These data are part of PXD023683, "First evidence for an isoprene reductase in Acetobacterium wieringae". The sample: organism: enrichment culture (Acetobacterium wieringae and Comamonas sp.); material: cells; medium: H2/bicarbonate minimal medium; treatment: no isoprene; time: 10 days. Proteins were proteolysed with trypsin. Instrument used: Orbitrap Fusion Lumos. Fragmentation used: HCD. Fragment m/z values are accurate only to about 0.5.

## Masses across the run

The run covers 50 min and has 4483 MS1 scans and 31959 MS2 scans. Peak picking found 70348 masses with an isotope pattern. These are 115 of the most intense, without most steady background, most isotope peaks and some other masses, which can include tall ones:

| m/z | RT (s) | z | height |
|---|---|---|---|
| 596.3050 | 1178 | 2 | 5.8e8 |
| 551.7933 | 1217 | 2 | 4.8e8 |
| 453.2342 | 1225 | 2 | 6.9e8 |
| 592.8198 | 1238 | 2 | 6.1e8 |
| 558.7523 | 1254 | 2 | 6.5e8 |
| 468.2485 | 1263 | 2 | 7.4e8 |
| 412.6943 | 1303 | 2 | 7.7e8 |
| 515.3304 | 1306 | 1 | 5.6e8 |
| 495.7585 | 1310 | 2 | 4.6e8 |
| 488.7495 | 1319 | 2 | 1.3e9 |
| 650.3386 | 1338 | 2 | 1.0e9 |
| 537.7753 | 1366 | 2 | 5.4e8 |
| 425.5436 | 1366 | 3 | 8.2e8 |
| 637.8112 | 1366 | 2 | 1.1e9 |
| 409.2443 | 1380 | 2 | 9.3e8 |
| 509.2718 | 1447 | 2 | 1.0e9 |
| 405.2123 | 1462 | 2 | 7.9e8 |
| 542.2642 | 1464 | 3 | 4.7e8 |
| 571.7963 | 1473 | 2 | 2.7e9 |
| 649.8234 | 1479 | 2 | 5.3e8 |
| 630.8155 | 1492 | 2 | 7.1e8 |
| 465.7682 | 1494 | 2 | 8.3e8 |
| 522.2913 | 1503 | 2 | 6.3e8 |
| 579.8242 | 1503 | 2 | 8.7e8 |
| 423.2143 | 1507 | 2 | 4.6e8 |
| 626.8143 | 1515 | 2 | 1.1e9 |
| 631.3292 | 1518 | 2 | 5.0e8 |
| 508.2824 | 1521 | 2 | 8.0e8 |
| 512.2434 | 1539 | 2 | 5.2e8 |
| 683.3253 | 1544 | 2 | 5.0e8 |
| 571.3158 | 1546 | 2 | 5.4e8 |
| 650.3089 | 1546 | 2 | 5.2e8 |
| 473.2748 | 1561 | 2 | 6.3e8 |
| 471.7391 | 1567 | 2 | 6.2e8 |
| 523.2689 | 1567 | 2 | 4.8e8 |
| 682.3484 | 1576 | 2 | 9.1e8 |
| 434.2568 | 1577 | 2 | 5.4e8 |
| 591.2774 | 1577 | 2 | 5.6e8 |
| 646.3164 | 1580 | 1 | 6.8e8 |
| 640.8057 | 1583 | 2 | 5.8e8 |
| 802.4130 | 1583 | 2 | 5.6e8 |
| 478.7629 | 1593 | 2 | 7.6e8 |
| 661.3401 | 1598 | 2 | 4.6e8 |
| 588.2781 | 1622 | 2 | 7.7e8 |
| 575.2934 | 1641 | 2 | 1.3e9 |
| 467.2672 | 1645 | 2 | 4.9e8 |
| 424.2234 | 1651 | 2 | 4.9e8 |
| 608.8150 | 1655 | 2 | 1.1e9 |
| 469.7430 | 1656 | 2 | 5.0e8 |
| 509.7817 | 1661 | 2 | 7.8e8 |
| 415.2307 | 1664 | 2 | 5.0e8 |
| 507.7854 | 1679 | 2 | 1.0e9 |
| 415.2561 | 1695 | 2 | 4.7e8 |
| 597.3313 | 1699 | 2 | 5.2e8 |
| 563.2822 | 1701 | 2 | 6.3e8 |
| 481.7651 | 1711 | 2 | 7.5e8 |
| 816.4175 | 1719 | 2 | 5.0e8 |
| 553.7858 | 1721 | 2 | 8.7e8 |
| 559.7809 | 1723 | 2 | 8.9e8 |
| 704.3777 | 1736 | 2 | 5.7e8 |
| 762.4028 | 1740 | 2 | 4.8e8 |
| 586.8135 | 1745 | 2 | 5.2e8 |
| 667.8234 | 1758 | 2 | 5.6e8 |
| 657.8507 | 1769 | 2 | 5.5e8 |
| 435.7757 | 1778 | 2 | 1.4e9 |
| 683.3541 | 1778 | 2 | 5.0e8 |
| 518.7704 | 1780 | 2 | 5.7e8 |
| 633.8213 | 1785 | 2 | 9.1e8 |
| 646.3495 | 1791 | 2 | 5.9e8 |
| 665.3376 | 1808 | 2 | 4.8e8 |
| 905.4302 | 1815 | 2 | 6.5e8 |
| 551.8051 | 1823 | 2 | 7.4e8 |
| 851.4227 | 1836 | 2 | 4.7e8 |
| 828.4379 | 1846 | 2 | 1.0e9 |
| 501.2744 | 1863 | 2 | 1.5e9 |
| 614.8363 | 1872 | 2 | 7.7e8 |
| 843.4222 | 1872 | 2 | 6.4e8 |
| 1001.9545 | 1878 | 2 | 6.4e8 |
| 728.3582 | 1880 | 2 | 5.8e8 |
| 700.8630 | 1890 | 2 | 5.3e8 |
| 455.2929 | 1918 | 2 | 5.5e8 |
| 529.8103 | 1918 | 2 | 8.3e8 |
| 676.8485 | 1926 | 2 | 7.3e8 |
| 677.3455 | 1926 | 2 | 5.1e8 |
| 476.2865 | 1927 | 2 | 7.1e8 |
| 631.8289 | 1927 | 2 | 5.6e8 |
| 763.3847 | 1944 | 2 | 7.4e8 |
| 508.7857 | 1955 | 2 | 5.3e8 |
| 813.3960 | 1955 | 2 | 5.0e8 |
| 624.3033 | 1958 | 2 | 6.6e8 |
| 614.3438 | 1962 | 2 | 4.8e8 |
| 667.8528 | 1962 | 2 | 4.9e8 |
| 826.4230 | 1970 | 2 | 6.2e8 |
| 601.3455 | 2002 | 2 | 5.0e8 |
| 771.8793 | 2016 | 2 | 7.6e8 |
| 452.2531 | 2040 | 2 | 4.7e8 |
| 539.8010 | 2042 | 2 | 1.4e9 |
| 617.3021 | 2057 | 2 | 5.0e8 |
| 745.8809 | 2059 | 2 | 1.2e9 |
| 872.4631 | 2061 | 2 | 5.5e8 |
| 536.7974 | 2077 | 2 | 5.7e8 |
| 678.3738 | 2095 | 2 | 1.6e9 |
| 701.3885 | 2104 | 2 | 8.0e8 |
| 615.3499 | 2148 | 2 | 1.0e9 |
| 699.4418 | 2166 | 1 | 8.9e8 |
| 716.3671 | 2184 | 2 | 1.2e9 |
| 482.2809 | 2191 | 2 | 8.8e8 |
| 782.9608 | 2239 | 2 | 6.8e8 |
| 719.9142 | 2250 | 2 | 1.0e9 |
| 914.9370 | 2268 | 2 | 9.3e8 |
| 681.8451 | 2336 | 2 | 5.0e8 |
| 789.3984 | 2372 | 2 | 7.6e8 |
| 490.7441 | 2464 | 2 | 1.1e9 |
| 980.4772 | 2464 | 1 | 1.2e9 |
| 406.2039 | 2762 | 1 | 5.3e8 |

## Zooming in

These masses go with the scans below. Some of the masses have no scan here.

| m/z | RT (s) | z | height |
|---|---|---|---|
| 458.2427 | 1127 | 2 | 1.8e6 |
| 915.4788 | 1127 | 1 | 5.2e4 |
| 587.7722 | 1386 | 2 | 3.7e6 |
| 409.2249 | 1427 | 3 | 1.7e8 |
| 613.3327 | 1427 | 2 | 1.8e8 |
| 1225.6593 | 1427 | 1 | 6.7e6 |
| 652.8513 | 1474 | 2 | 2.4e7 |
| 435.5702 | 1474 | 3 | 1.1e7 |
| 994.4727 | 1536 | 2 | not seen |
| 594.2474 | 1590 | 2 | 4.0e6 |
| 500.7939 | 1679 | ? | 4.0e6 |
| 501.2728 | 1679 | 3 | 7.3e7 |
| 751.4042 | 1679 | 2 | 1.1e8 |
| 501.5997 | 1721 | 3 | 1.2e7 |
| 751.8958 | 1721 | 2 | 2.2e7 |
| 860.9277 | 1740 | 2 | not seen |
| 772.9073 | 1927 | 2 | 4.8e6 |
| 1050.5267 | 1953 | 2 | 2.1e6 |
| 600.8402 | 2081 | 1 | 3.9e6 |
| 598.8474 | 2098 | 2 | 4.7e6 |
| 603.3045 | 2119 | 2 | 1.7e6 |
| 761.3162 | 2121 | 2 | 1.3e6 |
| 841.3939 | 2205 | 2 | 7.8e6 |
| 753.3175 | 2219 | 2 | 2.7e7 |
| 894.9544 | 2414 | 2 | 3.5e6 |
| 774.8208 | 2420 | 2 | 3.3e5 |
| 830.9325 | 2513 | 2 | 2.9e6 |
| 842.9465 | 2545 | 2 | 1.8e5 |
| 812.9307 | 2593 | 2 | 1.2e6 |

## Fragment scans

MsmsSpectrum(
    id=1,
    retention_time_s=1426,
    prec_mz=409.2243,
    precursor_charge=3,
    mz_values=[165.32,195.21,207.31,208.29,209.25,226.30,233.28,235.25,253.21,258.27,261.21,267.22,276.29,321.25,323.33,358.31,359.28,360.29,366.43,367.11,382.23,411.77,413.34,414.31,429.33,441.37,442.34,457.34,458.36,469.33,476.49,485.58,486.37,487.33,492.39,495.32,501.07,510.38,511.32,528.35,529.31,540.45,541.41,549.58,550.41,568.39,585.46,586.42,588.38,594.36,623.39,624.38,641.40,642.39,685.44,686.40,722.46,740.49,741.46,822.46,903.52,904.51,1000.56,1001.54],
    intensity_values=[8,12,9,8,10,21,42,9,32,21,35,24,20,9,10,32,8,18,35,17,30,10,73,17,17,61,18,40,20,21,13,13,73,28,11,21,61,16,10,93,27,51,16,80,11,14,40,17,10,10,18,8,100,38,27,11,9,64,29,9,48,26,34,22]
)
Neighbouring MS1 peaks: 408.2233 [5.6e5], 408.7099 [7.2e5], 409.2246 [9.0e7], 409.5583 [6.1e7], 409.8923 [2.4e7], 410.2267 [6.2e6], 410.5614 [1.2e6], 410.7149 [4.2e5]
Potential peptides: {"KPPYVIDHEK": "99%"}
Fragment annotation: {"y(5)": 641.40, "y(4)": 528.35, "y(9)(2+)": 549.58, "y(3)": 413.34, "b(4)": 486.37, "y(6)": 740.49, "y(8)(2+)": 501.07, "b(9)(2+)": 540.45, "y(7)": 903.52, "b(5)": 585.46, "y(5)+i": 642.39, "y(8)": 1000.56, "y(6)+i": 741.46, "b(4)+i": 487.33, "y(4)+i": 529.31, "y(7)+i": 904.51, "y(8)+i": 1001.54, "b(2)": 226.30, "y(2)-18": 258.27, "b(4)-17": 469.33, "y(2)": 276.29, "b(5)+i": 586.42, "y(3)+i": 414.31, "b(3)": 323.33, "b(2)-17": 209.25, "y(3)(2+)": 207.31, "y(5)(2+)": 321.25}

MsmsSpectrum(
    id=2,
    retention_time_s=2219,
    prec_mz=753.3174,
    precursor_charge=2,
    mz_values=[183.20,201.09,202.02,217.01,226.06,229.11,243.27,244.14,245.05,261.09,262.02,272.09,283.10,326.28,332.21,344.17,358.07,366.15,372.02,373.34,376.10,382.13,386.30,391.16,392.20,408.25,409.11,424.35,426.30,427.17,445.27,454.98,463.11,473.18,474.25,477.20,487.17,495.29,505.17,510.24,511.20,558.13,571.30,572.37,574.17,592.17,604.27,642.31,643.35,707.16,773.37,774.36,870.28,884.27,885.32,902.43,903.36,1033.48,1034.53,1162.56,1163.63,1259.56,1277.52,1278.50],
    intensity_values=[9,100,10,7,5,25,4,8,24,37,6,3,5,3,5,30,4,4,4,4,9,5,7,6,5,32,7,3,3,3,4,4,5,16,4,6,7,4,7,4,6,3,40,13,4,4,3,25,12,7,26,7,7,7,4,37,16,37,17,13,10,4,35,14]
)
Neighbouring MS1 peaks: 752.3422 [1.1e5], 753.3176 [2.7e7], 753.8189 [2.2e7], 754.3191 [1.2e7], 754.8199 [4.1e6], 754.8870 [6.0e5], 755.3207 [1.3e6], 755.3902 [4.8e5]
Potential peptides: {"DLDEMEMAYFNK": "99%"}
Fragment annotation: {"a(2)": 201.09, "y(4)": 571.30, "y(7)": 902.43, "y(8)": 1033.48, "y(2)": 261.09, "y(10)": 1277.52, "y(3)": 408.25, "b(3)": 344.17, "y(6)": 773.37, "b(2)": 229.11, "y(5)": 642.31, "y(8)+i": 1034.53, "b(4)": 473.18, "y(7)+i": 903.36, "y(10)+i": 1278.50, "y(4)+i": 572.37, "y(9)": 1162.56, "y(5)+i": 643.35, "y(9)+i": 1163.63, "y(2)-17": 244.14, "y(3)+i": 409.11, "y(6)+i": 774.36, "y(3)-17": 391.16, "a(4)": 445.27, "b(4)+i": 474.25, "y(10)-18": 1259.56, "b(3)-18": 326.28, "b(5)": 604.27}

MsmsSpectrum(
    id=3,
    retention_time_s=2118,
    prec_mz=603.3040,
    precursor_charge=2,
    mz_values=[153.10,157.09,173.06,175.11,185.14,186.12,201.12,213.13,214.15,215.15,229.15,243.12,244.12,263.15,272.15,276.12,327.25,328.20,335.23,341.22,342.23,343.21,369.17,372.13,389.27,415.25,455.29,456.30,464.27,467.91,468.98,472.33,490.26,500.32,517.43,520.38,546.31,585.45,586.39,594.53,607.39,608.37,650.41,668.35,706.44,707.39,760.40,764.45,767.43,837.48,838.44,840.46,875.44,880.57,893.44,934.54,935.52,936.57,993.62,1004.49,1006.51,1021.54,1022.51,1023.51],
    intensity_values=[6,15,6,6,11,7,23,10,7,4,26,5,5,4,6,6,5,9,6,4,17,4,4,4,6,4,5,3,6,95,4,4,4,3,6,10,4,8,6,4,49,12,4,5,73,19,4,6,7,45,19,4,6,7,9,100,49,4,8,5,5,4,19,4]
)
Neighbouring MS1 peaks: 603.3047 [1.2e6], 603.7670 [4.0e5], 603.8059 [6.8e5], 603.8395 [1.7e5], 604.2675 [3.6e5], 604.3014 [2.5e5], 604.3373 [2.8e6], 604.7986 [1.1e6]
Potential peptides: {"GDVPMVSMITR": "99%"}
Fragment annotation: {"y(8)": 934.54, "y(8)(2+)": 467.91, "y(6)": 706.44, "y(5)": 607.39, "y(8)+i": 935.52, "y(7)": 837.48, "y(6)+i": 707.39, "y(7)+i": 838.44, "y(1)-18": 157.09, "y(5)+i": 608.37, "y(4)": 520.38, "y(3)": 389.27, "y(1)": 175.11, "y(9)(2+)": 517.43, "y(2)": 276.12, "b(3)": 272.15, "b(2)": 173.06, "b(7)-18": 668.35, "b(4)": 369.17, "a(4)": 341.22, "b(5)": 500.32}

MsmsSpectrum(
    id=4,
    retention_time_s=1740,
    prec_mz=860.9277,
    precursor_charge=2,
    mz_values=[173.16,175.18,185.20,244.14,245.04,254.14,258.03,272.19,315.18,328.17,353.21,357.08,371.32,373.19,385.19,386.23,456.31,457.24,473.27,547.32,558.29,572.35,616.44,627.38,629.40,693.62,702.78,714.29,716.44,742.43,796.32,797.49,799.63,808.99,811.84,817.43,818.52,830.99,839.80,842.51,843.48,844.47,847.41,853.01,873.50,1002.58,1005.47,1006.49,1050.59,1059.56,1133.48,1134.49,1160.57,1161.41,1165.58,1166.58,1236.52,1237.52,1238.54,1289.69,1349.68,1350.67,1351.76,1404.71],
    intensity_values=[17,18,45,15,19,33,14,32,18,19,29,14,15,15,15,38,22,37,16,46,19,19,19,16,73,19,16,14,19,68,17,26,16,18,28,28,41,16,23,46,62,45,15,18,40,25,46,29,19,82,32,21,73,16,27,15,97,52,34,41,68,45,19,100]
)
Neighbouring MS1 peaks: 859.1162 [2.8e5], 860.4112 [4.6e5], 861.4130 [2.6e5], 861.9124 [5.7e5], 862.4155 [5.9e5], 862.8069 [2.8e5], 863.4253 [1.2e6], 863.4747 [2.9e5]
Potential peptides: {"VASGWAGDGFGAM[+15.9949]LIPR": "65%", "VASGW[+15.9949]AGDGFGAMLIPR": "10%", "none of these": "25%"}
These differ only in where the modification sits.
Fragment annotation (top candidate): {"b(7)": 629.40, "b(11)": 1005.47, "y(2)-18": 254.14, "y(2)": 272.19, "b(11)+i": 1006.49, "b(6)": 572.35, "y(6)": 716.44, "y(1)": 175.18, "b(4)": 315.18, "y(5)-18": 627.38, "a(5)": 473.27, "y(3)": 385.19, "b(3)": 258.03}

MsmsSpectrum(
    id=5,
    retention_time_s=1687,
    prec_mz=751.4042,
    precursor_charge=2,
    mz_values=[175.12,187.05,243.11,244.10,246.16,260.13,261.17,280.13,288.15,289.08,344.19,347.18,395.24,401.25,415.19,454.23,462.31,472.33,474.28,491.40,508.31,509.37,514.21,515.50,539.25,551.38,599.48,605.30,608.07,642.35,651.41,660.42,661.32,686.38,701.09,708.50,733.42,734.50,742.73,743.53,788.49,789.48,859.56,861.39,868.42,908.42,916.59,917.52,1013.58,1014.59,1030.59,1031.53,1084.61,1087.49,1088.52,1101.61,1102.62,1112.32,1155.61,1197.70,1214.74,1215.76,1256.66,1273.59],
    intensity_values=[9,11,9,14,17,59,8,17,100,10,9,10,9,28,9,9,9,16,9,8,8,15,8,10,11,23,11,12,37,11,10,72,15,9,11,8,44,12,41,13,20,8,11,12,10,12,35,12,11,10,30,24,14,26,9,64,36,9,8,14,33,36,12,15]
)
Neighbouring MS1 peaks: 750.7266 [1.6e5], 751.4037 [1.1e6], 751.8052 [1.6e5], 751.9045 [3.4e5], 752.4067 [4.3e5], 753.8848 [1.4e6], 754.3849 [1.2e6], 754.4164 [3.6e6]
Potential peptides: {"TWLANGAKPTDTVK": "99%"}
Fragment annotation: {"b(2)": 288.15, "y(6)": 660.42, "y(11)": 1101.61, "a(2)": 260.13, "precursor-18(2+)": 742.73, "y(12)(2+)": 608.07, "y(11)+i": 1102.62, "y(9)": 916.59, "y(12)": 1214.74, "y(10)": 1030.59, "b(3)": 401.25, "y(10)+i": 1031.53, "y(11)(2+)": 551.38, "y(7)": 788.49, "y(2)": 246.16, "b(4)": 472.33, "y(6)+i": 661.32, "y(11)-17": 1084.61, "y(12)-17": 1197.70, "y(9)+i": 917.52, "b(12)": 1256.66, "y(8)": 859.56, "y(13)(2+)": 701.09, "y(10)-17": 1013.58, "y(6)-18": 642.35, "y(3)": 347.18, "a(7)": 686.38, "y(4)": 462.31, "b(4)-18": 454.23, "b(11)": 1155.61, "y(7)+i": 789.48}

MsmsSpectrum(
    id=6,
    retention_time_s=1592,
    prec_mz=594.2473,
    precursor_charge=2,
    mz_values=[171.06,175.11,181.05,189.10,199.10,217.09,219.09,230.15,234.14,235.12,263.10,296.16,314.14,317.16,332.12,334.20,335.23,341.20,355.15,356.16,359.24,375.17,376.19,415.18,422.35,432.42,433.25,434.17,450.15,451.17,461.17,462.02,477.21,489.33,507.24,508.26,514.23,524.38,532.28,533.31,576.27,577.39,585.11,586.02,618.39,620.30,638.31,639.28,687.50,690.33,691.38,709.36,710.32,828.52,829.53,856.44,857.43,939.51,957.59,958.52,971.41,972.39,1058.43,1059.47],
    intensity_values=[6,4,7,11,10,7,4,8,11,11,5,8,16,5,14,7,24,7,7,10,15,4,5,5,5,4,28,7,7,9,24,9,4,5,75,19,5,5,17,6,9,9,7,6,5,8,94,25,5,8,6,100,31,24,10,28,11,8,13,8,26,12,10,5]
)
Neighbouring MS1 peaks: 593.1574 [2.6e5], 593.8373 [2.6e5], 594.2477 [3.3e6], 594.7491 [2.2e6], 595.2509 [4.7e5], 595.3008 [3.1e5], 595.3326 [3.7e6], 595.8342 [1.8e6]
Potential peptides: {"ESDFAMGDTSK": "99%"}
Fragment annotation: {"y(7)": 709.36, "y(6)": 638.31, "y(5)": 507.24, "y(7)+i": 710.32, "y(8)": 856.44, "y(4)-17": 433.25, "y(9)": 971.41, "y(6)+i": 639.28, "y(3)": 335.23, "b(4)-18": 461.17, "y(5)+i": 508.26, "b(5)-18": 532.28, "b(3)-18": 314.14, "b(3)": 332.12, "y(9)+i": 972.39, "y(8)+i": 857.43, "y(2)": 234.14, "a(2)": 189.10, "b(2)-18": 199.10, "y(10)": 1058.43, "a(4)": 451.17, "b(4)-18+i": 462.02, "y(6)-18": 620.30, "y(7)(2+)": 355.15, "y(4)-17+i": 434.17, "y(4)": 450.15, "b(5)-18+i": 533.31, "y(3)-18": 317.16, "y(5)-18": 489.33, "y(10)+i": 1059.47}

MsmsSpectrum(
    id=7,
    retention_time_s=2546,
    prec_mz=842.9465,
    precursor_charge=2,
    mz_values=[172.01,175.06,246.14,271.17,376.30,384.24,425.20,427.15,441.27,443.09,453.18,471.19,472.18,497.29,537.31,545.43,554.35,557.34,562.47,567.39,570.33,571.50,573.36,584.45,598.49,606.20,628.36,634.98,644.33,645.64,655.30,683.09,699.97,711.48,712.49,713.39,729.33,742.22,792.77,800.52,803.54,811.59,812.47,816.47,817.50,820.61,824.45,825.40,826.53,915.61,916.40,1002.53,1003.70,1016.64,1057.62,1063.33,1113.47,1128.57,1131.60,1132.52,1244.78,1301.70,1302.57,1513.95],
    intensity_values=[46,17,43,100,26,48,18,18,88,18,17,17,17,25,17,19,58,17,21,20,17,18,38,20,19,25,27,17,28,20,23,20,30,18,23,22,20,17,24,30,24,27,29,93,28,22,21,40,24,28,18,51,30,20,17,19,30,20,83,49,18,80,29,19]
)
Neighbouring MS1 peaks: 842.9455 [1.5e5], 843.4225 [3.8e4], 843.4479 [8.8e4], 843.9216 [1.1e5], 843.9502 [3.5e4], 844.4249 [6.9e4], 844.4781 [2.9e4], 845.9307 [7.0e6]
Potential peptides: {"[+43.0058]-QVIGIESVGDAVLDAR": "90%"}
Fragment annotation: {"b(2)": 271.17, "y(8)": 816.47, "b(4)": 441.27, "y(11)": 1131.60, "y(13)": 1301.70, "b(5)": 554.35, "y(10)": 1002.53, "y(11)+i": 1132.52, "b(3)": 384.24, "b(1)": 172.01, "y(2)": 246.14, "y(5)": 573.36, "y(10)+i": 1003.70, "y(13)+i": 1302.57, "y(6)": 644.33, "y(8)+i": 817.50, "y(9)": 915.61, "a(6)": 655.30, "y(15)": 1513.95, "y(12)": 1244.78, "b(5)-17": 537.31, "y(1)": 175.06}

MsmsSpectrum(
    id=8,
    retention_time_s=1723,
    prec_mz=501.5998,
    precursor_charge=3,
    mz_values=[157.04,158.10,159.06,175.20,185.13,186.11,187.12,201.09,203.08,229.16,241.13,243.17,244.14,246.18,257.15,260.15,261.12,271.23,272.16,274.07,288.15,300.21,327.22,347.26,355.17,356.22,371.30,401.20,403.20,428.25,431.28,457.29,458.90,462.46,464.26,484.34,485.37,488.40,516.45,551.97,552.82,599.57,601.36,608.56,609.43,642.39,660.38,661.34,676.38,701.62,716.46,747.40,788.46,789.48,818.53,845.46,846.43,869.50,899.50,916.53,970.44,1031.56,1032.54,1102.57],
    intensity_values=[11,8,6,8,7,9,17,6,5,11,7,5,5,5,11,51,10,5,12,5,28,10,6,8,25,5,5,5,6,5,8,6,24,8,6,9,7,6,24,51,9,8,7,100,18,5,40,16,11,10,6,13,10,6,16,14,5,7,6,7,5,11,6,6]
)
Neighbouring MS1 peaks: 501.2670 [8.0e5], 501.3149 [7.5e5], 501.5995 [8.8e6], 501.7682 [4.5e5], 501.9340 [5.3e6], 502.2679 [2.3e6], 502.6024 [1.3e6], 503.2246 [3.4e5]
Against scan 5, the neutral mass is about 0.98 Da heavier. Shared peaks include scan 5's b(2), b(3), y(2), y(3), y(6), y(7), y(9) and y(12)(2+).
Potential peptides: {"TWLAN[+0.9840]GAKPTDTVK": "98%"}
Fragment annotation: {"y(12)(2+)": 608.56, "y(11)(2+)": 551.97, "a(2)": 260.15, "y(6)": 660.38, "b(2)": 288.15, "y(10)(2+)": 516.45, "y(9)(2+)": 458.90, "y(6)+i": 661.34, "y(10)": 1031.56, "y(2)-17": 229.16, "y(13)(2+)": 701.62, "y(7)": 788.46, "y(12)-18(2+)": 599.57, "y(3)": 347.26, "y(9)": 916.53, "y(11)": 1102.57, "y(10)+i": 1032.54, "y(7)+i": 789.48, "y(9)-17": 899.50, "y(2)": 246.18, "b(3)": 401.20, "y(6)-18": 642.39}

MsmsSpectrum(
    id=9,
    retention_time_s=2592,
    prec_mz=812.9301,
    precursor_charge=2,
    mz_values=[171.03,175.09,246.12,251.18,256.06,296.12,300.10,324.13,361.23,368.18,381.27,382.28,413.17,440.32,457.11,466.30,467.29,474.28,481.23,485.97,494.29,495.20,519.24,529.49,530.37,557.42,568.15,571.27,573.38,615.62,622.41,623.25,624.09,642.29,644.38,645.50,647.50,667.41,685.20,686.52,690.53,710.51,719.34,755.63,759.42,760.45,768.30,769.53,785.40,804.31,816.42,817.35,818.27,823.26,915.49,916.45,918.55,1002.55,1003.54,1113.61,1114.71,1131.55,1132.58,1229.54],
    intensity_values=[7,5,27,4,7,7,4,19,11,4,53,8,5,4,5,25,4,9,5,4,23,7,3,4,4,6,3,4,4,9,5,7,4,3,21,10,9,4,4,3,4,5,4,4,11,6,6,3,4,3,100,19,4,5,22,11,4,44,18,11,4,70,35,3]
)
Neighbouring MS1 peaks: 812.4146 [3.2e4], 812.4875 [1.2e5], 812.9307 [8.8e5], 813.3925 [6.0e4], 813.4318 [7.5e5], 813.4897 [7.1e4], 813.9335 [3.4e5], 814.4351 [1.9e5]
Compared with scan 7, the neutral mass is about 60.03 Da lighter. The peaks in common include scan 7's y(1), y(2), y(5), y(6), y(8), y(9), y(10) and y(11). Shifted by that mass: that scan's b(3) to 324.13, b(4) to 381.27, b(5) to 494.29.
Potential peptides: {"[-17.0265]-QVIGIESVGDAVLDAR": "99%"}
Fragment annotation: {"y(8)": 816.42, "y(11)": 1131.55, "b(4)": 381.27, "y(10)": 1002.55, "y(11)+i": 1132.58, "y(2)": 246.12, "a(5)": 466.30, "b(5)": 494.29, "y(9)": 915.49, "y(6)": 644.38, "y(8)+i": 817.35, "b(3)": 324.13, "y(10)+i": 1003.54, "y(3)": 361.23, "y(7)": 759.42, "y(11)-18": 1113.61, "y(9)+i": 916.45, "y(6)+i": 645.50, "y(4)": 474.28, "b(4)+i": 382.28, "b(5)+i": 495.20, "a(3)": 296.12, "b(6)": 623.25, "y(7)+i": 760.45, "y(1)": 175.09, "b(7)": 710.51, "y(11)-18+i": 1114.71, "y(5)": 573.38}

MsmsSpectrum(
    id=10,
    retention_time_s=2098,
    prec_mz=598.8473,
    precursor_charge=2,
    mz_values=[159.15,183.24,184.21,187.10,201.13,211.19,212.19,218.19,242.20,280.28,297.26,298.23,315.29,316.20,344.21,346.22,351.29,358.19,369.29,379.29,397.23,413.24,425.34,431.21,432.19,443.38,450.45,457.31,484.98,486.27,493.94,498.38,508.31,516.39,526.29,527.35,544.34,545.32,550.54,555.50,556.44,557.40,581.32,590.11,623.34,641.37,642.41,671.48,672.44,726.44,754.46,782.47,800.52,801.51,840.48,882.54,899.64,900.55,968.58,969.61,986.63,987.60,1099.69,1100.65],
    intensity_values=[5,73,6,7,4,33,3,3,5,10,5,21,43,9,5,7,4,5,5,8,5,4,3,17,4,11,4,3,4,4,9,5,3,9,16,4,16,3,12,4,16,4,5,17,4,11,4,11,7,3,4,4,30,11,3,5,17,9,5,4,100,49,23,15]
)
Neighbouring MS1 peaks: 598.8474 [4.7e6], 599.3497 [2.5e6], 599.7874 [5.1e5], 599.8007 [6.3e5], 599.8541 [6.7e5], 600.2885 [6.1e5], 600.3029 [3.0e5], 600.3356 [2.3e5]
Potential peptides: {"PLSVEDLKPAK": "99%"}
Fragment annotation: {"y(9)": 986.63, "a(2)": 183.24, "y(9)+i": 987.60, "y(3)": 315.29, "b(2)": 211.19, "y(7)": 800.52, "y(10)": 1099.69, "b(3)": 298.23, "y(8)": 899.64, "precursor-18(2+)": 590.11, "b(5)": 526.29, "y(5)": 556.44, "y(10)+i": 1100.65, "y(10)(2+)": 550.54, "y(4)": 443.38, "b(6)": 641.37, "y(6)": 671.48, "y(7)+i": 801.51, "b(3)-18": 280.28, "y(9)(2+)": 493.94, "y(8)+i": 900.55, "b(4)-18": 379.29, "b(4)": 397.23, "y(3)-18": 297.26, "y(9)-18": 968.58, "a(5)": 498.38, "a(4)": 369.29, "b(5)+i": 527.35, "y(2)-17": 201.13, "y(5)+i": 557.40, "y(8)(2+)": 450.45, "b(6)+i": 642.41, "y(7)-18": 782.47, "b(6)-18": 623.34, "b(7)": 754.46, "y(2)": 218.19, "a(7)": 726.44, "b(5)-18": 508.31, "y(4)-18": 425.34}

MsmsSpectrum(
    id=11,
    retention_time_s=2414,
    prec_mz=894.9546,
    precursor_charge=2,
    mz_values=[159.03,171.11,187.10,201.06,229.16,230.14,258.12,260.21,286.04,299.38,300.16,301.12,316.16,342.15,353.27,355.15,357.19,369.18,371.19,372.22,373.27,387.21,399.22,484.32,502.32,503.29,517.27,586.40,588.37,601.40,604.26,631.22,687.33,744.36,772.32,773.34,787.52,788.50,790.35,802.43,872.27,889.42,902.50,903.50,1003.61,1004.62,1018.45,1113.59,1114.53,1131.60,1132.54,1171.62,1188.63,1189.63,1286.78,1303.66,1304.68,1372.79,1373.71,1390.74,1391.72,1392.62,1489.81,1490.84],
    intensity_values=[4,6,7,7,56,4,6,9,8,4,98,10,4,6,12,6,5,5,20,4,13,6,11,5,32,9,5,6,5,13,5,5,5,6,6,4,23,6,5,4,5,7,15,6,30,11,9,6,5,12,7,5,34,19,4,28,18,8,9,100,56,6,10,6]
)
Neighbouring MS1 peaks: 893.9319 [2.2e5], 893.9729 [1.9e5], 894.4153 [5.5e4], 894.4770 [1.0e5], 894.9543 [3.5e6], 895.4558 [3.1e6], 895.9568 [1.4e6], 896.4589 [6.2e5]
Potential peptides: {"LDAVSDGQTDWVELLK": "99%"}
Fragment annotation: {"y(12)": 1390.74, "b(3)": 300.16, "b(2)": 229.16, "y(12)+i": 1391.72, "y(10)": 1188.63, "y(4)": 502.32, "y(8)": 1003.61, "y(11)": 1303.66, "y(6)": 787.52, "a(4)": 371.19, "y(10)+i": 1189.63, "y(11)+i": 1304.68, "y(7)": 902.50, "y(5)": 601.40, "y(3)": 373.27, "y(9)": 1131.60, "y(8)+i": 1004.62, "b(4)": 399.22, "y(13)": 1489.81, "y(2)": 260.21, "y(4)+i": 503.29, "y(12)-17": 1373.71, "y(12)-18": 1372.79, "y(9)+i": 1132.54, "a(2)": 201.06, "y(6)+i": 788.50, "y(13)+i": 1490.84, "y(9)-18": 1113.59, "y(7)+i": 903.50, "y(4)-18": 484.32, "immonium W": 159.03}

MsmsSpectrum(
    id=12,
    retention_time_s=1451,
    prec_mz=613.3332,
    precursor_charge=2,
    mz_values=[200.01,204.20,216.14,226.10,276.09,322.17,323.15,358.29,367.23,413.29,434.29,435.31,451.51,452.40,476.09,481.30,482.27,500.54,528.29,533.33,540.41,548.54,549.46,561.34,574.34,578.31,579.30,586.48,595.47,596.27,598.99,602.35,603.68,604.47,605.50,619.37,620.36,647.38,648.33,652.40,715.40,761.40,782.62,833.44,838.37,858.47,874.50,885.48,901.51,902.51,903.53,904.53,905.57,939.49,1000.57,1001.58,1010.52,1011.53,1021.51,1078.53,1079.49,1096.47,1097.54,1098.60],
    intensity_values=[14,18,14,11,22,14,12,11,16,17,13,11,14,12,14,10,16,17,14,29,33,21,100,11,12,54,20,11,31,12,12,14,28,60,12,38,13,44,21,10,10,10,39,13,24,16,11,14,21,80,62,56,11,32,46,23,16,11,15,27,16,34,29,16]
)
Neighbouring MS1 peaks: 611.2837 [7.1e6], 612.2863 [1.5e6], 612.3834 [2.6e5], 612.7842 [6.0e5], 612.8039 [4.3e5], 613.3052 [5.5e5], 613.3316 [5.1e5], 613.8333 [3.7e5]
Same neutral mass as scan 1, in a different charge state and at about the same time. The peaks in common include scan 1's b(2), y(2), y(3), y(4), y(8) and y(9)(2+).
Potential peptides: {"KPPYVIDHEK": "95%"}
Fragment annotation: {"y(9)(2+)": 549.46, "precursor-18(2+)": 604.47, "y(8)": 1000.57, "b(9)(2+) or y(9)-18(2+)": 540.41, "y(8)+i": 1001.58, "y(2)": 276.09, "y(3)": 413.29, "y(4)": 528.29, "y(7)-18": 885.48, "b(2)": 226.10}

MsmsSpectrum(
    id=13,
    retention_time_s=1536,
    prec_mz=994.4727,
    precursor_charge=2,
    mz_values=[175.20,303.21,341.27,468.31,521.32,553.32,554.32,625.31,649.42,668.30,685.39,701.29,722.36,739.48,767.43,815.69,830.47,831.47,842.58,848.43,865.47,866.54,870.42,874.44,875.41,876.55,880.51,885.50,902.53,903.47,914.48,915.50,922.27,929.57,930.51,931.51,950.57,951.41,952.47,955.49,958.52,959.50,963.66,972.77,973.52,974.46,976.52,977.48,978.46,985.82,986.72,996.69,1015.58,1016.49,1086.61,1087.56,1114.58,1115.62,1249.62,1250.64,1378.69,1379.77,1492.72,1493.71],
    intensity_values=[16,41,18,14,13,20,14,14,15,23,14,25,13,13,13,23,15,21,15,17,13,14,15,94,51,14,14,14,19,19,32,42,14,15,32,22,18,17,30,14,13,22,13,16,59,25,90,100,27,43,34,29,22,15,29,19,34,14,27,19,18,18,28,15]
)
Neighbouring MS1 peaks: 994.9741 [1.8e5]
Potential peptides: {"TKEHNEYIVPEETDQR": "99%"}
Fragment annotation: {"y(7)": 874.44, "y(8)": 973.52, "y(7)+i": 875.41, "precursor-18(2+)": 985.82, "y(2)": 303.21, "b(9)": 1114.58, "y(9)": 1086.61, "y(12)": 1492.72, "y(10)": 1249.62, "y(8)+i": 974.46, "y(13)(2+)": 815.69, "b(8)": 1015.58, "y(9)+i": 1087.56, "y(10)+i": 1250.64, "b(7)": 902.53, "y(11)": 1378.69, "y(11)+i": 1379.77, "b(3)-18": 341.27, "y(1)": 175.20, "y(12)+i": 1493.71, "b(8)+i": 1016.49, "a(4)": 468.31, "b(9)+i": 1115.62, "y(8)-18": 955.49, "y(10)(2+)": 625.31, "b(7)-17": 885.50, "b(6)-17": 722.36, "b(6)": 739.48}

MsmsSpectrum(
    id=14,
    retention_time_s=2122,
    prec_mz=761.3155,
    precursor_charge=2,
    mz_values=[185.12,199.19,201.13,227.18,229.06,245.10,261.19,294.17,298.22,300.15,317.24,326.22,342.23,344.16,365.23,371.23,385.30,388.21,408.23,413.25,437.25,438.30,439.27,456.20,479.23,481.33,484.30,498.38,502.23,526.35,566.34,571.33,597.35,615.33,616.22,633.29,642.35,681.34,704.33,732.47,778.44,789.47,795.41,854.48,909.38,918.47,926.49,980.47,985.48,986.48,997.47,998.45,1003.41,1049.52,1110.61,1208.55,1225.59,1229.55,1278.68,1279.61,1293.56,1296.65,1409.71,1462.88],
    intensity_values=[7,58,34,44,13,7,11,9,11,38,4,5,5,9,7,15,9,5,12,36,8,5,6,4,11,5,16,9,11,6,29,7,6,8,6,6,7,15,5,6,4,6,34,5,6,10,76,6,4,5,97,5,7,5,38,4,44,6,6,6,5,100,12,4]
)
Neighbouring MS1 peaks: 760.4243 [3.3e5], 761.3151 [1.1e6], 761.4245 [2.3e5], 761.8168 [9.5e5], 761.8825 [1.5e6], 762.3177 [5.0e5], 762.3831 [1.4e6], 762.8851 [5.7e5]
Relative to scan 2, this peptide measures about 16.00 Da heavier. Recurring here: that scan's b(2), b(3), y(2), y(3), y(4) and y(5). Moved by the same mass: scan 2's y(6) to 789.47, y(7) to 918.47, y(8) to 1049.52, y(10) to 1293.56.
Potential peptides: {"DLDEMEM[+15.9949]AYFNK": "85%", "none of these": "15%"}
Fragment annotation: {"a(2)": 201.13, "b(2)": 229.06, "y(3)": 408.23, "y(2)": 261.19, "y(7)": 918.47, "b(3)": 344.16, "y(4)": 571.33, "y(5)": 642.35, "y(6)": 789.47, "y(8)": 1049.52, "b(3)-18": 326.22, "y(10)": 1293.56, "b(4)-17": 456.20}

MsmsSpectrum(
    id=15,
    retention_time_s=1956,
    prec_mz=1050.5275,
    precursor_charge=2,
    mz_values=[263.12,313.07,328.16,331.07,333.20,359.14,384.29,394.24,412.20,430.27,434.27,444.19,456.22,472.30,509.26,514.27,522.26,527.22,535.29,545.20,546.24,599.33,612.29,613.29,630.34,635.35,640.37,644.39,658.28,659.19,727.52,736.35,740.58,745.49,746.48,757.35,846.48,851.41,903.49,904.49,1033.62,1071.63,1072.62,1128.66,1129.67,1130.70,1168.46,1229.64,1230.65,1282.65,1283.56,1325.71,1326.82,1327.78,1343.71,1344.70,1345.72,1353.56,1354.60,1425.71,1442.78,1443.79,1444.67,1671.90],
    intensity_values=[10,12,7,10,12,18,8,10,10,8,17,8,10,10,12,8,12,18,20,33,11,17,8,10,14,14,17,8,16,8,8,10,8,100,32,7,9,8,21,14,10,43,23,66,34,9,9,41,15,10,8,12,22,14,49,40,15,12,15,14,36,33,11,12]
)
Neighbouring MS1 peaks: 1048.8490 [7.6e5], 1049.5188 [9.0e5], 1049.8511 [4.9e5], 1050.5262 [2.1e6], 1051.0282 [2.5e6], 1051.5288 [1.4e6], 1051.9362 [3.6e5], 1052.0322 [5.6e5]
Potential peptides: {"ADGSVDIVNTGPAGTPLTTADK": "99%"}
Fragment annotation: {"y(7)": 745.49, "y(12)": 1128.66, "y(14)": 1343.71, "y(11)": 1071.63, "y(13)": 1229.64, "y(14)+i": 1344.70, "y(15)": 1442.78, "y(12)+i": 1129.67, "b(6)": 545.20, "y(15)+i": 1443.79, "y(7)+i": 746.48, "y(11)+i": 1072.62, "y(9)": 903.49, "y(5)": 535.29, "b(6)-18": 527.22, "b(7)-18": 640.37, "y(4)": 434.27, "b(7)": 658.28, "y(13)+i": 1230.65, "y(15)-17": 1425.71, "a(7) or y(6)-18": 630.34, "y(9)+i": 904.49, "y(14)-18": 1325.71, "y(3)": 333.20, "b(4)-18": 313.07, "b(6)+i": 546.24, "b(4)": 331.07, "b(5)-18": 412.20, "y(8)": 846.48, "b(7)+i": 659.19, "b(5)": 430.27, "y(7)-18": 727.52, "b(8)": 757.35}

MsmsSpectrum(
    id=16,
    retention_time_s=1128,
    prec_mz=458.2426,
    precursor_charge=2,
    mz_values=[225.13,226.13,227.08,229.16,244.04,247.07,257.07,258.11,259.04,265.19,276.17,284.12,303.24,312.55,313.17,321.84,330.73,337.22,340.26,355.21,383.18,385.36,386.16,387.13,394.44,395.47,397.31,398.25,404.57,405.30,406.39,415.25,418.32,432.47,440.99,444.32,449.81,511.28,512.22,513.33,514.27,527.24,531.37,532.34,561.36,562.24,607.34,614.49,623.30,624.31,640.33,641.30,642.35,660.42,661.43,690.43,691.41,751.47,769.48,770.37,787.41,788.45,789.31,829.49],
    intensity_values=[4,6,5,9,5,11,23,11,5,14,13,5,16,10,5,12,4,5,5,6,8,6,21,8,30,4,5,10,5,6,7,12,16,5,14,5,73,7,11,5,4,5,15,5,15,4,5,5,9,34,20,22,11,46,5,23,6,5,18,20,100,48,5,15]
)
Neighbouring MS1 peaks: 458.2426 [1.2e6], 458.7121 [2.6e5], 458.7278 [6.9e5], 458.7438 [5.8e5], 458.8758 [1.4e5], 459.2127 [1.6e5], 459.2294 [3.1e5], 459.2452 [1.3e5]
Potential peptides: {"KPEGVEEK": "99%"}
Fragment annotation: {"y(7)": 787.41, "y(7)+i": 788.45, "y(7)(2+)": 394.44, "y(6)": 690.43, "b(6)": 640.33, "y(7)-17": 770.37, "b(7)": 769.48, "y(5)": 561.36, "y(2)": 276.17, "b(6)-17": 623.30, "b(5)": 511.28, "b(3)": 355.21, "y(3)": 405.30, "y(6)+i": 691.41, "b(2)": 226.13, "b(7)-18": 751.47, "b(3)-18": 337.22, "y(5)+i": 562.24}

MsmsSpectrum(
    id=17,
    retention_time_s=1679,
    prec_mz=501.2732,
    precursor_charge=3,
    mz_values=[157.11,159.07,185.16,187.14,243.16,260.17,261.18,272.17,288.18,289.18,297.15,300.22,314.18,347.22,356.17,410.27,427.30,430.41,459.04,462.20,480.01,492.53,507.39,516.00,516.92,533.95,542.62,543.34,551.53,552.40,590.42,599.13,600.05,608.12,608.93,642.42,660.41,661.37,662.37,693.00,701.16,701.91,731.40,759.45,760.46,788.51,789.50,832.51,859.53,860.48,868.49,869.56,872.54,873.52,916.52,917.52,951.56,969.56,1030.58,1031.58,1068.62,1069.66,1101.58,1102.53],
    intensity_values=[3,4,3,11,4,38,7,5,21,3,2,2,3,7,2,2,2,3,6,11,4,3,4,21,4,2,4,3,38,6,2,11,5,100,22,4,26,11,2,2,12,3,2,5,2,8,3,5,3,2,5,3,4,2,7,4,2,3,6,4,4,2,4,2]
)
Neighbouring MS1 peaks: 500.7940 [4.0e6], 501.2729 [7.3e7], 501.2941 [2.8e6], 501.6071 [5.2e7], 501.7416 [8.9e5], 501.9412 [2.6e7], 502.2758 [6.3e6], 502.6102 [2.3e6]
The same neutral mass as scan 5, at another charge and at about the same time. Recurring here: that scan's y(7), y(8), y(9), y(10), y(11), y(11)(2+), y(12)(2+) and y(13)(2+).
Potential peptides: {"TWLANGAKPTDTVK": "99%"}
Fragment annotation: {"y(12)(2+)": 608.12, "a(2)": 260.17, "y(11)(2+)": 551.53, "y(6)": 660.41, "b(2)": 288.18, "y(10)(2+)": 516.00, "y(13)(2+)": 701.16, "y(4)": 462.20, "y(6)+i": 661.37, "y(12)-18(2+)": 599.13, "y(7)": 788.51, "y(9)": 916.52, "y(3)": 347.22, "y(10)": 1030.58, "y(10)+i": 1031.58, "y(11)": 1101.58, "immonium W": 159.07, "y(6)-18": 642.42, "y(9)+i": 917.52, "y(7)+i": 789.50, "y(8)": 859.53, "y(8)(2+)": 430.41, "y(11)+i": 1102.53, "y(8)+i": 860.48}

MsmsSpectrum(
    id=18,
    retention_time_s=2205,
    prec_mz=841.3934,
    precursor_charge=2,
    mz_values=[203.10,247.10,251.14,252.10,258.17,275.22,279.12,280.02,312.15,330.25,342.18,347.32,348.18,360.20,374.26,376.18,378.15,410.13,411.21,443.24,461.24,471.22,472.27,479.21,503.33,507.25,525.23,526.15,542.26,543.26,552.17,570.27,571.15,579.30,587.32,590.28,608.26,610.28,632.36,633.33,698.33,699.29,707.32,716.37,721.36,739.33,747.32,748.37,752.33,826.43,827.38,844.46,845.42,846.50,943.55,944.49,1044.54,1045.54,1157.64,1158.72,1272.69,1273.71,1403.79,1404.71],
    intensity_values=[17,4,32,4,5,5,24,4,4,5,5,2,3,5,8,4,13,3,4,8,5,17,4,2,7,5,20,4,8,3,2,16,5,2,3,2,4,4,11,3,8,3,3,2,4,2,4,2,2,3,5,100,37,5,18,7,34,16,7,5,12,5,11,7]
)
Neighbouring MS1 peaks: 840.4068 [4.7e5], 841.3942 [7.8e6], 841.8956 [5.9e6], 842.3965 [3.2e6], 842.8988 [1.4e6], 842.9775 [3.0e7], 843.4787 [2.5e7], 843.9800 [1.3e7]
Potential peptides: {"FMMDITVPDEEVQK": "99%"}
Fragment annotation: {"y(7)": 844.46, "y(7)+i": 845.42, "y(9)": 1044.54, "a(2)": 251.14, "b(2)": 279.12, "b(4)": 525.23, "y(8)": 943.55, "y(10)-18(2+)": 570.27, "y(9)+i": 1045.54, "y(11)": 1272.69, "y(12)": 1403.79, "y(5)": 632.36, "y(3)": 374.26, "y(10)": 1157.64, "y(8)+i": 944.49, "y(12)+i": 1404.71, "y(4)": 503.33, "y(10)+i": 1158.72, "y(2)": 275.22, "y(7)-17": 827.38, "y(11)+i": 1273.71, "y(2)-17": 258.17, "b(4)-18": 507.25, "b(6)-18": 721.36, "a(5)": 610.28, "y(6)": 747.32, "b(4)+i": 526.15, "y(7)-18": 826.43, "y(5)+i": 633.33, "b(3)": 410.13, "b(6)": 739.33, "y(10)(2+)": 579.30, "y(6)+i": 748.37}

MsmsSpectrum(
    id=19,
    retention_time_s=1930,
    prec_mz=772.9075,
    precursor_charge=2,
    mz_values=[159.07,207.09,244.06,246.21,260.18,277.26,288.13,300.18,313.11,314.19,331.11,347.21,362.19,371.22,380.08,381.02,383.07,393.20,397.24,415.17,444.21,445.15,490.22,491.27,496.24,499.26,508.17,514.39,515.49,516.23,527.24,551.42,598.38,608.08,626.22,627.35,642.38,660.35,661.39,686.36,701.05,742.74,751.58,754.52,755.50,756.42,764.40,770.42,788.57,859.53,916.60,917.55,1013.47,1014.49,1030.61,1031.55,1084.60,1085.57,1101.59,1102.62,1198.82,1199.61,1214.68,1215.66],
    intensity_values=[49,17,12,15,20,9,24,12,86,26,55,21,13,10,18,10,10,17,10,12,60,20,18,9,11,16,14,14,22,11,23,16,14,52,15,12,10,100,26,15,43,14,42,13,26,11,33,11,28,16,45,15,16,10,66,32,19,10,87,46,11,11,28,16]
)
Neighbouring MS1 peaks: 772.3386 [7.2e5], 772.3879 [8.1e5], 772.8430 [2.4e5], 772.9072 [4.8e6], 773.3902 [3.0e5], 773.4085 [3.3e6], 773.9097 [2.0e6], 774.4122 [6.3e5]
Relative to scan 17, the neutral mass is about 43.00 Da heavier. The peaks in common include scan 17's y(7), y(8), y(9), y(10), y(11), y(11)(2+), y(12)(2+) and y(13)(2+). Moved by the same mass: scan 17's b(2) to 331.11.
Potential peptides: {"[+43.0058]-TWLANGAKPTDTVK": "90%"}
Fragment annotation: {"y(6)": 660.35, "y(11)": 1101.59, "b(2)-18": 313.11, "y(10)": 1030.61, "b(3)": 444.21, "b(2)": 331.11, "y(12)(2+)": 608.08, "immonium W": 159.07, "y(11)+i": 1102.62, "y(9)": 916.60, "y(13)(2+)": 701.05, "y(10)+i": 1031.55, "y(12)": 1214.68, "y(7)": 788.57, "y(6)+i": 661.39, "y(3)": 347.21, "b(3)+i": 445.15, "y(11)-17": 1084.60, "y(8)": 859.53, "y(12)+i": 1215.66, "y(11)(2+)": 551.42, "y(2)": 246.21, "b(6)": 686.36, "y(9)+i": 917.55, "y(7)-18": 770.42, "y(6)-18": 642.38, "y(11)-17+i": 1085.57}

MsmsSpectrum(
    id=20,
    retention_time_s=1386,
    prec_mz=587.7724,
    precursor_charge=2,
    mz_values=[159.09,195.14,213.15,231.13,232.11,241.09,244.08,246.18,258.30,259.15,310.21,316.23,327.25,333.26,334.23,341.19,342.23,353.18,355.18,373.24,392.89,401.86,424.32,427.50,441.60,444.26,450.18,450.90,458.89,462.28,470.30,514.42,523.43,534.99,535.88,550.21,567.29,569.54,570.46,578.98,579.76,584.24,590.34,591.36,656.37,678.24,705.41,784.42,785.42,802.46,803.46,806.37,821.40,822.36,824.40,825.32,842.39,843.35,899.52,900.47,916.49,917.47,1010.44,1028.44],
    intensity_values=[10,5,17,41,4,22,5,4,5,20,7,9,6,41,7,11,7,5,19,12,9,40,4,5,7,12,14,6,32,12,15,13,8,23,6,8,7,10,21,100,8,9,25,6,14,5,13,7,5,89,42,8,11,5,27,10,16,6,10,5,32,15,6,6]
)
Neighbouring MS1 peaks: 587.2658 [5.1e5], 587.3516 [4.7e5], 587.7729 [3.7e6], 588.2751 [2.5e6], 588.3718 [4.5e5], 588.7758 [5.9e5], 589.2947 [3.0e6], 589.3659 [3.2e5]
Potential peptides: {"EENPDKEWK": "99%"}
Fragment annotation: {"precursor-18(2+)": 578.98, "y(6)": 802.46, "y(6)+i": 803.46, "a(2)": 231.13, "y(2)": 333.26, "y(6)(2+)": 401.86, "y(7)": 916.49, "y(7)(2+)": 458.89, "b(7)-18": 824.40, "y(4)": 590.34, "b(2)-18": 241.09, "b(2)": 259.15, "b(3)-18": 355.18, "b(7)": 842.39, "b(4)": 470.30, "y(7)+i": 917.47, "y(5)": 705.41, "b(3)": 373.24, "y(3)": 462.28, "y(3)-18": 444.26, "immonium W": 159.09, "b(7)-18+i": 825.32, "y(7)-17": 899.52, "y(2)-17": 316.23, "y(6)-18(2+)": 392.89, "y(8)(2+)": 523.43, "y(6)-18": 784.42, "b(5)-18": 567.29, "y(4)+i": 591.36, "b(7)+i": 843.35, "b(8)": 1028.44, "b(8)-18": 1010.44, "y(7)-17+i": 900.47, "y(5)(2+)": 353.18}

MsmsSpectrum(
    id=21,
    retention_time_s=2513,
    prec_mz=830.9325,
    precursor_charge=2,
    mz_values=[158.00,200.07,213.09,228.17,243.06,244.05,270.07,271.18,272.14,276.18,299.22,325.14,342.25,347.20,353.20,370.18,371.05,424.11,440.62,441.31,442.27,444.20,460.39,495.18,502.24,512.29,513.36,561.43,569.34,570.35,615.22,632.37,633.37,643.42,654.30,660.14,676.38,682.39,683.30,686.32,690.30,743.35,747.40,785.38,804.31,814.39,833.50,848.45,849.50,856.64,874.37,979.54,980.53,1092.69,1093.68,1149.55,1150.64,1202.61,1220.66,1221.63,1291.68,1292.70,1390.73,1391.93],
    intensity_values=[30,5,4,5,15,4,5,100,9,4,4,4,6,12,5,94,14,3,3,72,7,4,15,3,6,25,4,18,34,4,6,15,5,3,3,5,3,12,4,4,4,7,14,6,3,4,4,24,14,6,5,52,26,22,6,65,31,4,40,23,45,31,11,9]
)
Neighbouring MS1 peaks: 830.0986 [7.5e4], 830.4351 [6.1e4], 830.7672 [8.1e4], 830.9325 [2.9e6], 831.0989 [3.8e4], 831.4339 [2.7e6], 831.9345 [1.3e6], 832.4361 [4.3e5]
Potential peptides: {"[+43.0058]-NIVAAGIMTDATLAEK": "90%"}
Fragment annotation: {"b(2)": 271.18, "b(3)": 370.18, "b(4)": 441.31, "y(11)": 1149.55, "y(9)": 979.54, "y(13)": 1291.68, "y(12)": 1220.66, "b(6)": 569.34, "y(11)+i": 1150.64, "y(13)+i": 1292.70, "b(1)": 158.00, "y(9)+i": 980.53, "b(5)": 512.29, "y(8)": 848.45, "y(12)+i": 1221.63, "y(10)": 1092.69, "y(5)": 561.43, "a(2)": 243.06, "y(4)": 460.39, "y(6)": 632.37, "b(3)+i": 371.05, "y(7)": 747.40, "y(8)+i": 849.50, "y(3)": 347.20, "b(7)": 682.39, "y(14)": 1390.73, "y(14)+i": 1391.93, "a(8)": 785.38, "y(10)+i": 1093.68, "a(3)": 342.25, "y(6)+i": 633.37, "b(3)-17": 353.20, "b(6)+i": 570.35, "y(2)": 276.18, "b(7)+i": 683.30, "b(5)+i": 513.36, "y(12)-18": 1202.61, "b(5)-17": 495.18, "b(4)-17": 424.11}

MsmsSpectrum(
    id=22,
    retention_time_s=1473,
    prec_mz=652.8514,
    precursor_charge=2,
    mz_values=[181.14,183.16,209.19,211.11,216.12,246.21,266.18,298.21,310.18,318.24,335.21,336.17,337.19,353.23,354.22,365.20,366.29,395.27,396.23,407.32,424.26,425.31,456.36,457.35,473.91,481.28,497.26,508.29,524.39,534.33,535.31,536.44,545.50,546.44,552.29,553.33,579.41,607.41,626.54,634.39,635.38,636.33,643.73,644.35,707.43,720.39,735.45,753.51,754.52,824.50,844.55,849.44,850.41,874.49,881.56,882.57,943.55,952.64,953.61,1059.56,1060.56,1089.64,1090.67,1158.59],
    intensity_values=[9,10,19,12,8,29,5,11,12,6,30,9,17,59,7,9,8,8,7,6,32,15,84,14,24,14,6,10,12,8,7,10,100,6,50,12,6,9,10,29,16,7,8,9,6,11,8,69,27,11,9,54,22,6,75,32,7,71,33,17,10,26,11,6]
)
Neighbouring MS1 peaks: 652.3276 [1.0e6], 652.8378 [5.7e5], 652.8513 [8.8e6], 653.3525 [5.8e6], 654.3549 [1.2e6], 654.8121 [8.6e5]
Potential peptides: {"SQHAGAPAEPIVK": "99%"}
Fragment annotation: {"y(11)(2+)": 545.50, "y(4)": 456.36, "y(9)": 881.56, "y(10)": 952.64, "y(7)": 753.51, "b(3)": 353.23, "b(9)": 849.44, "b(6)": 552.29, "y(10)+i": 953.61, "y(9)+i": 882.57, "b(4)": 424.26, "b(3)-18": 335.21, "y(2)": 246.21, "y(7)+i": 754.52, "y(11)": 1089.64, "b(10)(2+)": 473.91, "b(9)+i": 850.41, "b(11)": 1059.56, "y(4)+i": 457.35, "b(5)": 481.28, "b(6)+i": 553.33, "b(8)": 720.39, "y(11)+i": 1090.67, "y(8)": 824.50, "b(11)+i": 1060.56, "b(2)": 216.12, "b(6)-18": 534.33, "y(7)-18": 735.45, "b(3)+i": 354.22, "b(4)-17": 407.32, "b(12)": 1158.59}

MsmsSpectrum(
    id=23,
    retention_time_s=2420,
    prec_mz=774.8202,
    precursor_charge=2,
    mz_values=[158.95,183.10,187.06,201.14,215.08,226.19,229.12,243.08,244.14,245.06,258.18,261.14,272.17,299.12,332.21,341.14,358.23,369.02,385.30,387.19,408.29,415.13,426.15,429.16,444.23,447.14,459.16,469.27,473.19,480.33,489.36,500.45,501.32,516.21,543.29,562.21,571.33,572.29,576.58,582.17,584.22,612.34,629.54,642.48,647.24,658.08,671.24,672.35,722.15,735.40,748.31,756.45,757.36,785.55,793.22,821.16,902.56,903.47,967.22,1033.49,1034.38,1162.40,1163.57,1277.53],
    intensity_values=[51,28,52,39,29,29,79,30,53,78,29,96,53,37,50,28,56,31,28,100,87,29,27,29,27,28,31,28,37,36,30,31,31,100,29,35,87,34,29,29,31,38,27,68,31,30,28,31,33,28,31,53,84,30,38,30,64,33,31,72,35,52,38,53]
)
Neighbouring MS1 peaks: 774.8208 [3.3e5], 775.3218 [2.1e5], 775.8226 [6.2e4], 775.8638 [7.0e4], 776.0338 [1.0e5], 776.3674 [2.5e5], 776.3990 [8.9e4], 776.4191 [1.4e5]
Compared with scan 2, the neutral mass is about 43.01 Da heavier. Recurring here: scan 2's y(2), y(3), y(4), y(5), y(7), y(8), y(9) and y(10). Moved by the same mass: scan 2's b(2) to 272.17, b(3) to 387.19, b(4) to 516.21, b(5) to 647.24.
Potential peptides: {"[+43.0058]-DLDEMEMAYFNK": "90%"}
Fragment annotation: {"b(4)": 516.21, "b(3)": 387.19, "y(2)": 261.14, "y(3)": 408.29, "y(4)": 571.33, "y(8)": 1033.49, "y(5)": 642.48, "y(7)": 902.56, "y(10)": 1277.53, "a(2)": 244.14, "b(2)": 272.17, "y(9)": 1162.40, "b(1)": 158.95, "y(9)+i": 1163.57, "y(8)+i": 1034.38, "y(4)+i": 572.29, "y(7)+i": 903.47, "b(5)": 647.24, "y(9)(2+)": 582.17}

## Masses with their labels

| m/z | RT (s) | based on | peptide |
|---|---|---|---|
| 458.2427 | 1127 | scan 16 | KPEGVEEK |
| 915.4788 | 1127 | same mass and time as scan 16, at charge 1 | KPEGVEEK |
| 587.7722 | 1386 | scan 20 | EENPDKEWK |
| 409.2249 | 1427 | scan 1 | KPPYVIDHEK |
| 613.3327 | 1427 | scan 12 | KPPYVIDHEK |
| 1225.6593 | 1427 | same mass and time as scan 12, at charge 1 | KPPYVIDHEK |
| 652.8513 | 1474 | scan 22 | SQHAGAPAEPIVK |
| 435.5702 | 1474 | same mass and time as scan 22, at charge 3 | SQHAGAPAEPIVK |
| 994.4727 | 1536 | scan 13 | TKEHNEYIVPEETDQR |
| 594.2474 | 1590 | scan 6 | ESDFAMGDTSK |
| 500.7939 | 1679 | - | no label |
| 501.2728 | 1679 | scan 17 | TWLANGAKPTDTVK |
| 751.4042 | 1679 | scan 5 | TWLANGAKPTDTVK |
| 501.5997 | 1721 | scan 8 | TWLAN[+0.9840]GAKPTDTVK |
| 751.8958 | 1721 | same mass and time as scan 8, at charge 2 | TWLAN[+0.9840]GAKPTDTVK |
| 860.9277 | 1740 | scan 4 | VASGWAGDGFGAM[+15.9949]LIPR (uncertain) |
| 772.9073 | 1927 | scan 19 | [+43.0058]-TWLANGAKPTDTVK |
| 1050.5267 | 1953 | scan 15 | ADGSVDIVNTGPAGTPLTTADK |
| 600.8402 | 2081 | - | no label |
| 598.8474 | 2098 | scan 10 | PLSVEDLKPAK |
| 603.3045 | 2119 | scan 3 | GDVPMVSMITR |
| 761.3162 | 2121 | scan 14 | DLDEMEM[+15.9949]AYFNK |
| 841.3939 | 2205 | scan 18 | FMMDITVPDEEVQK |
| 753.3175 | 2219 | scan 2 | DLDEMEMAYFNK |
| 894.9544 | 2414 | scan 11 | LDAVSDGQTDWVELLK |
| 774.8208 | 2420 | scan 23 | [+43.0058]-DLDEMEMAYFNK |
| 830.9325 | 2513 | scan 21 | [+43.0058]-NIVAAGIMTDATLAEK |
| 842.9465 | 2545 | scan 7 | [+43.0058]-QVIGIESVGDAVLDAR |
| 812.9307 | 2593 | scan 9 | [-17.0265]-QVIGIESVGDAVLDAR |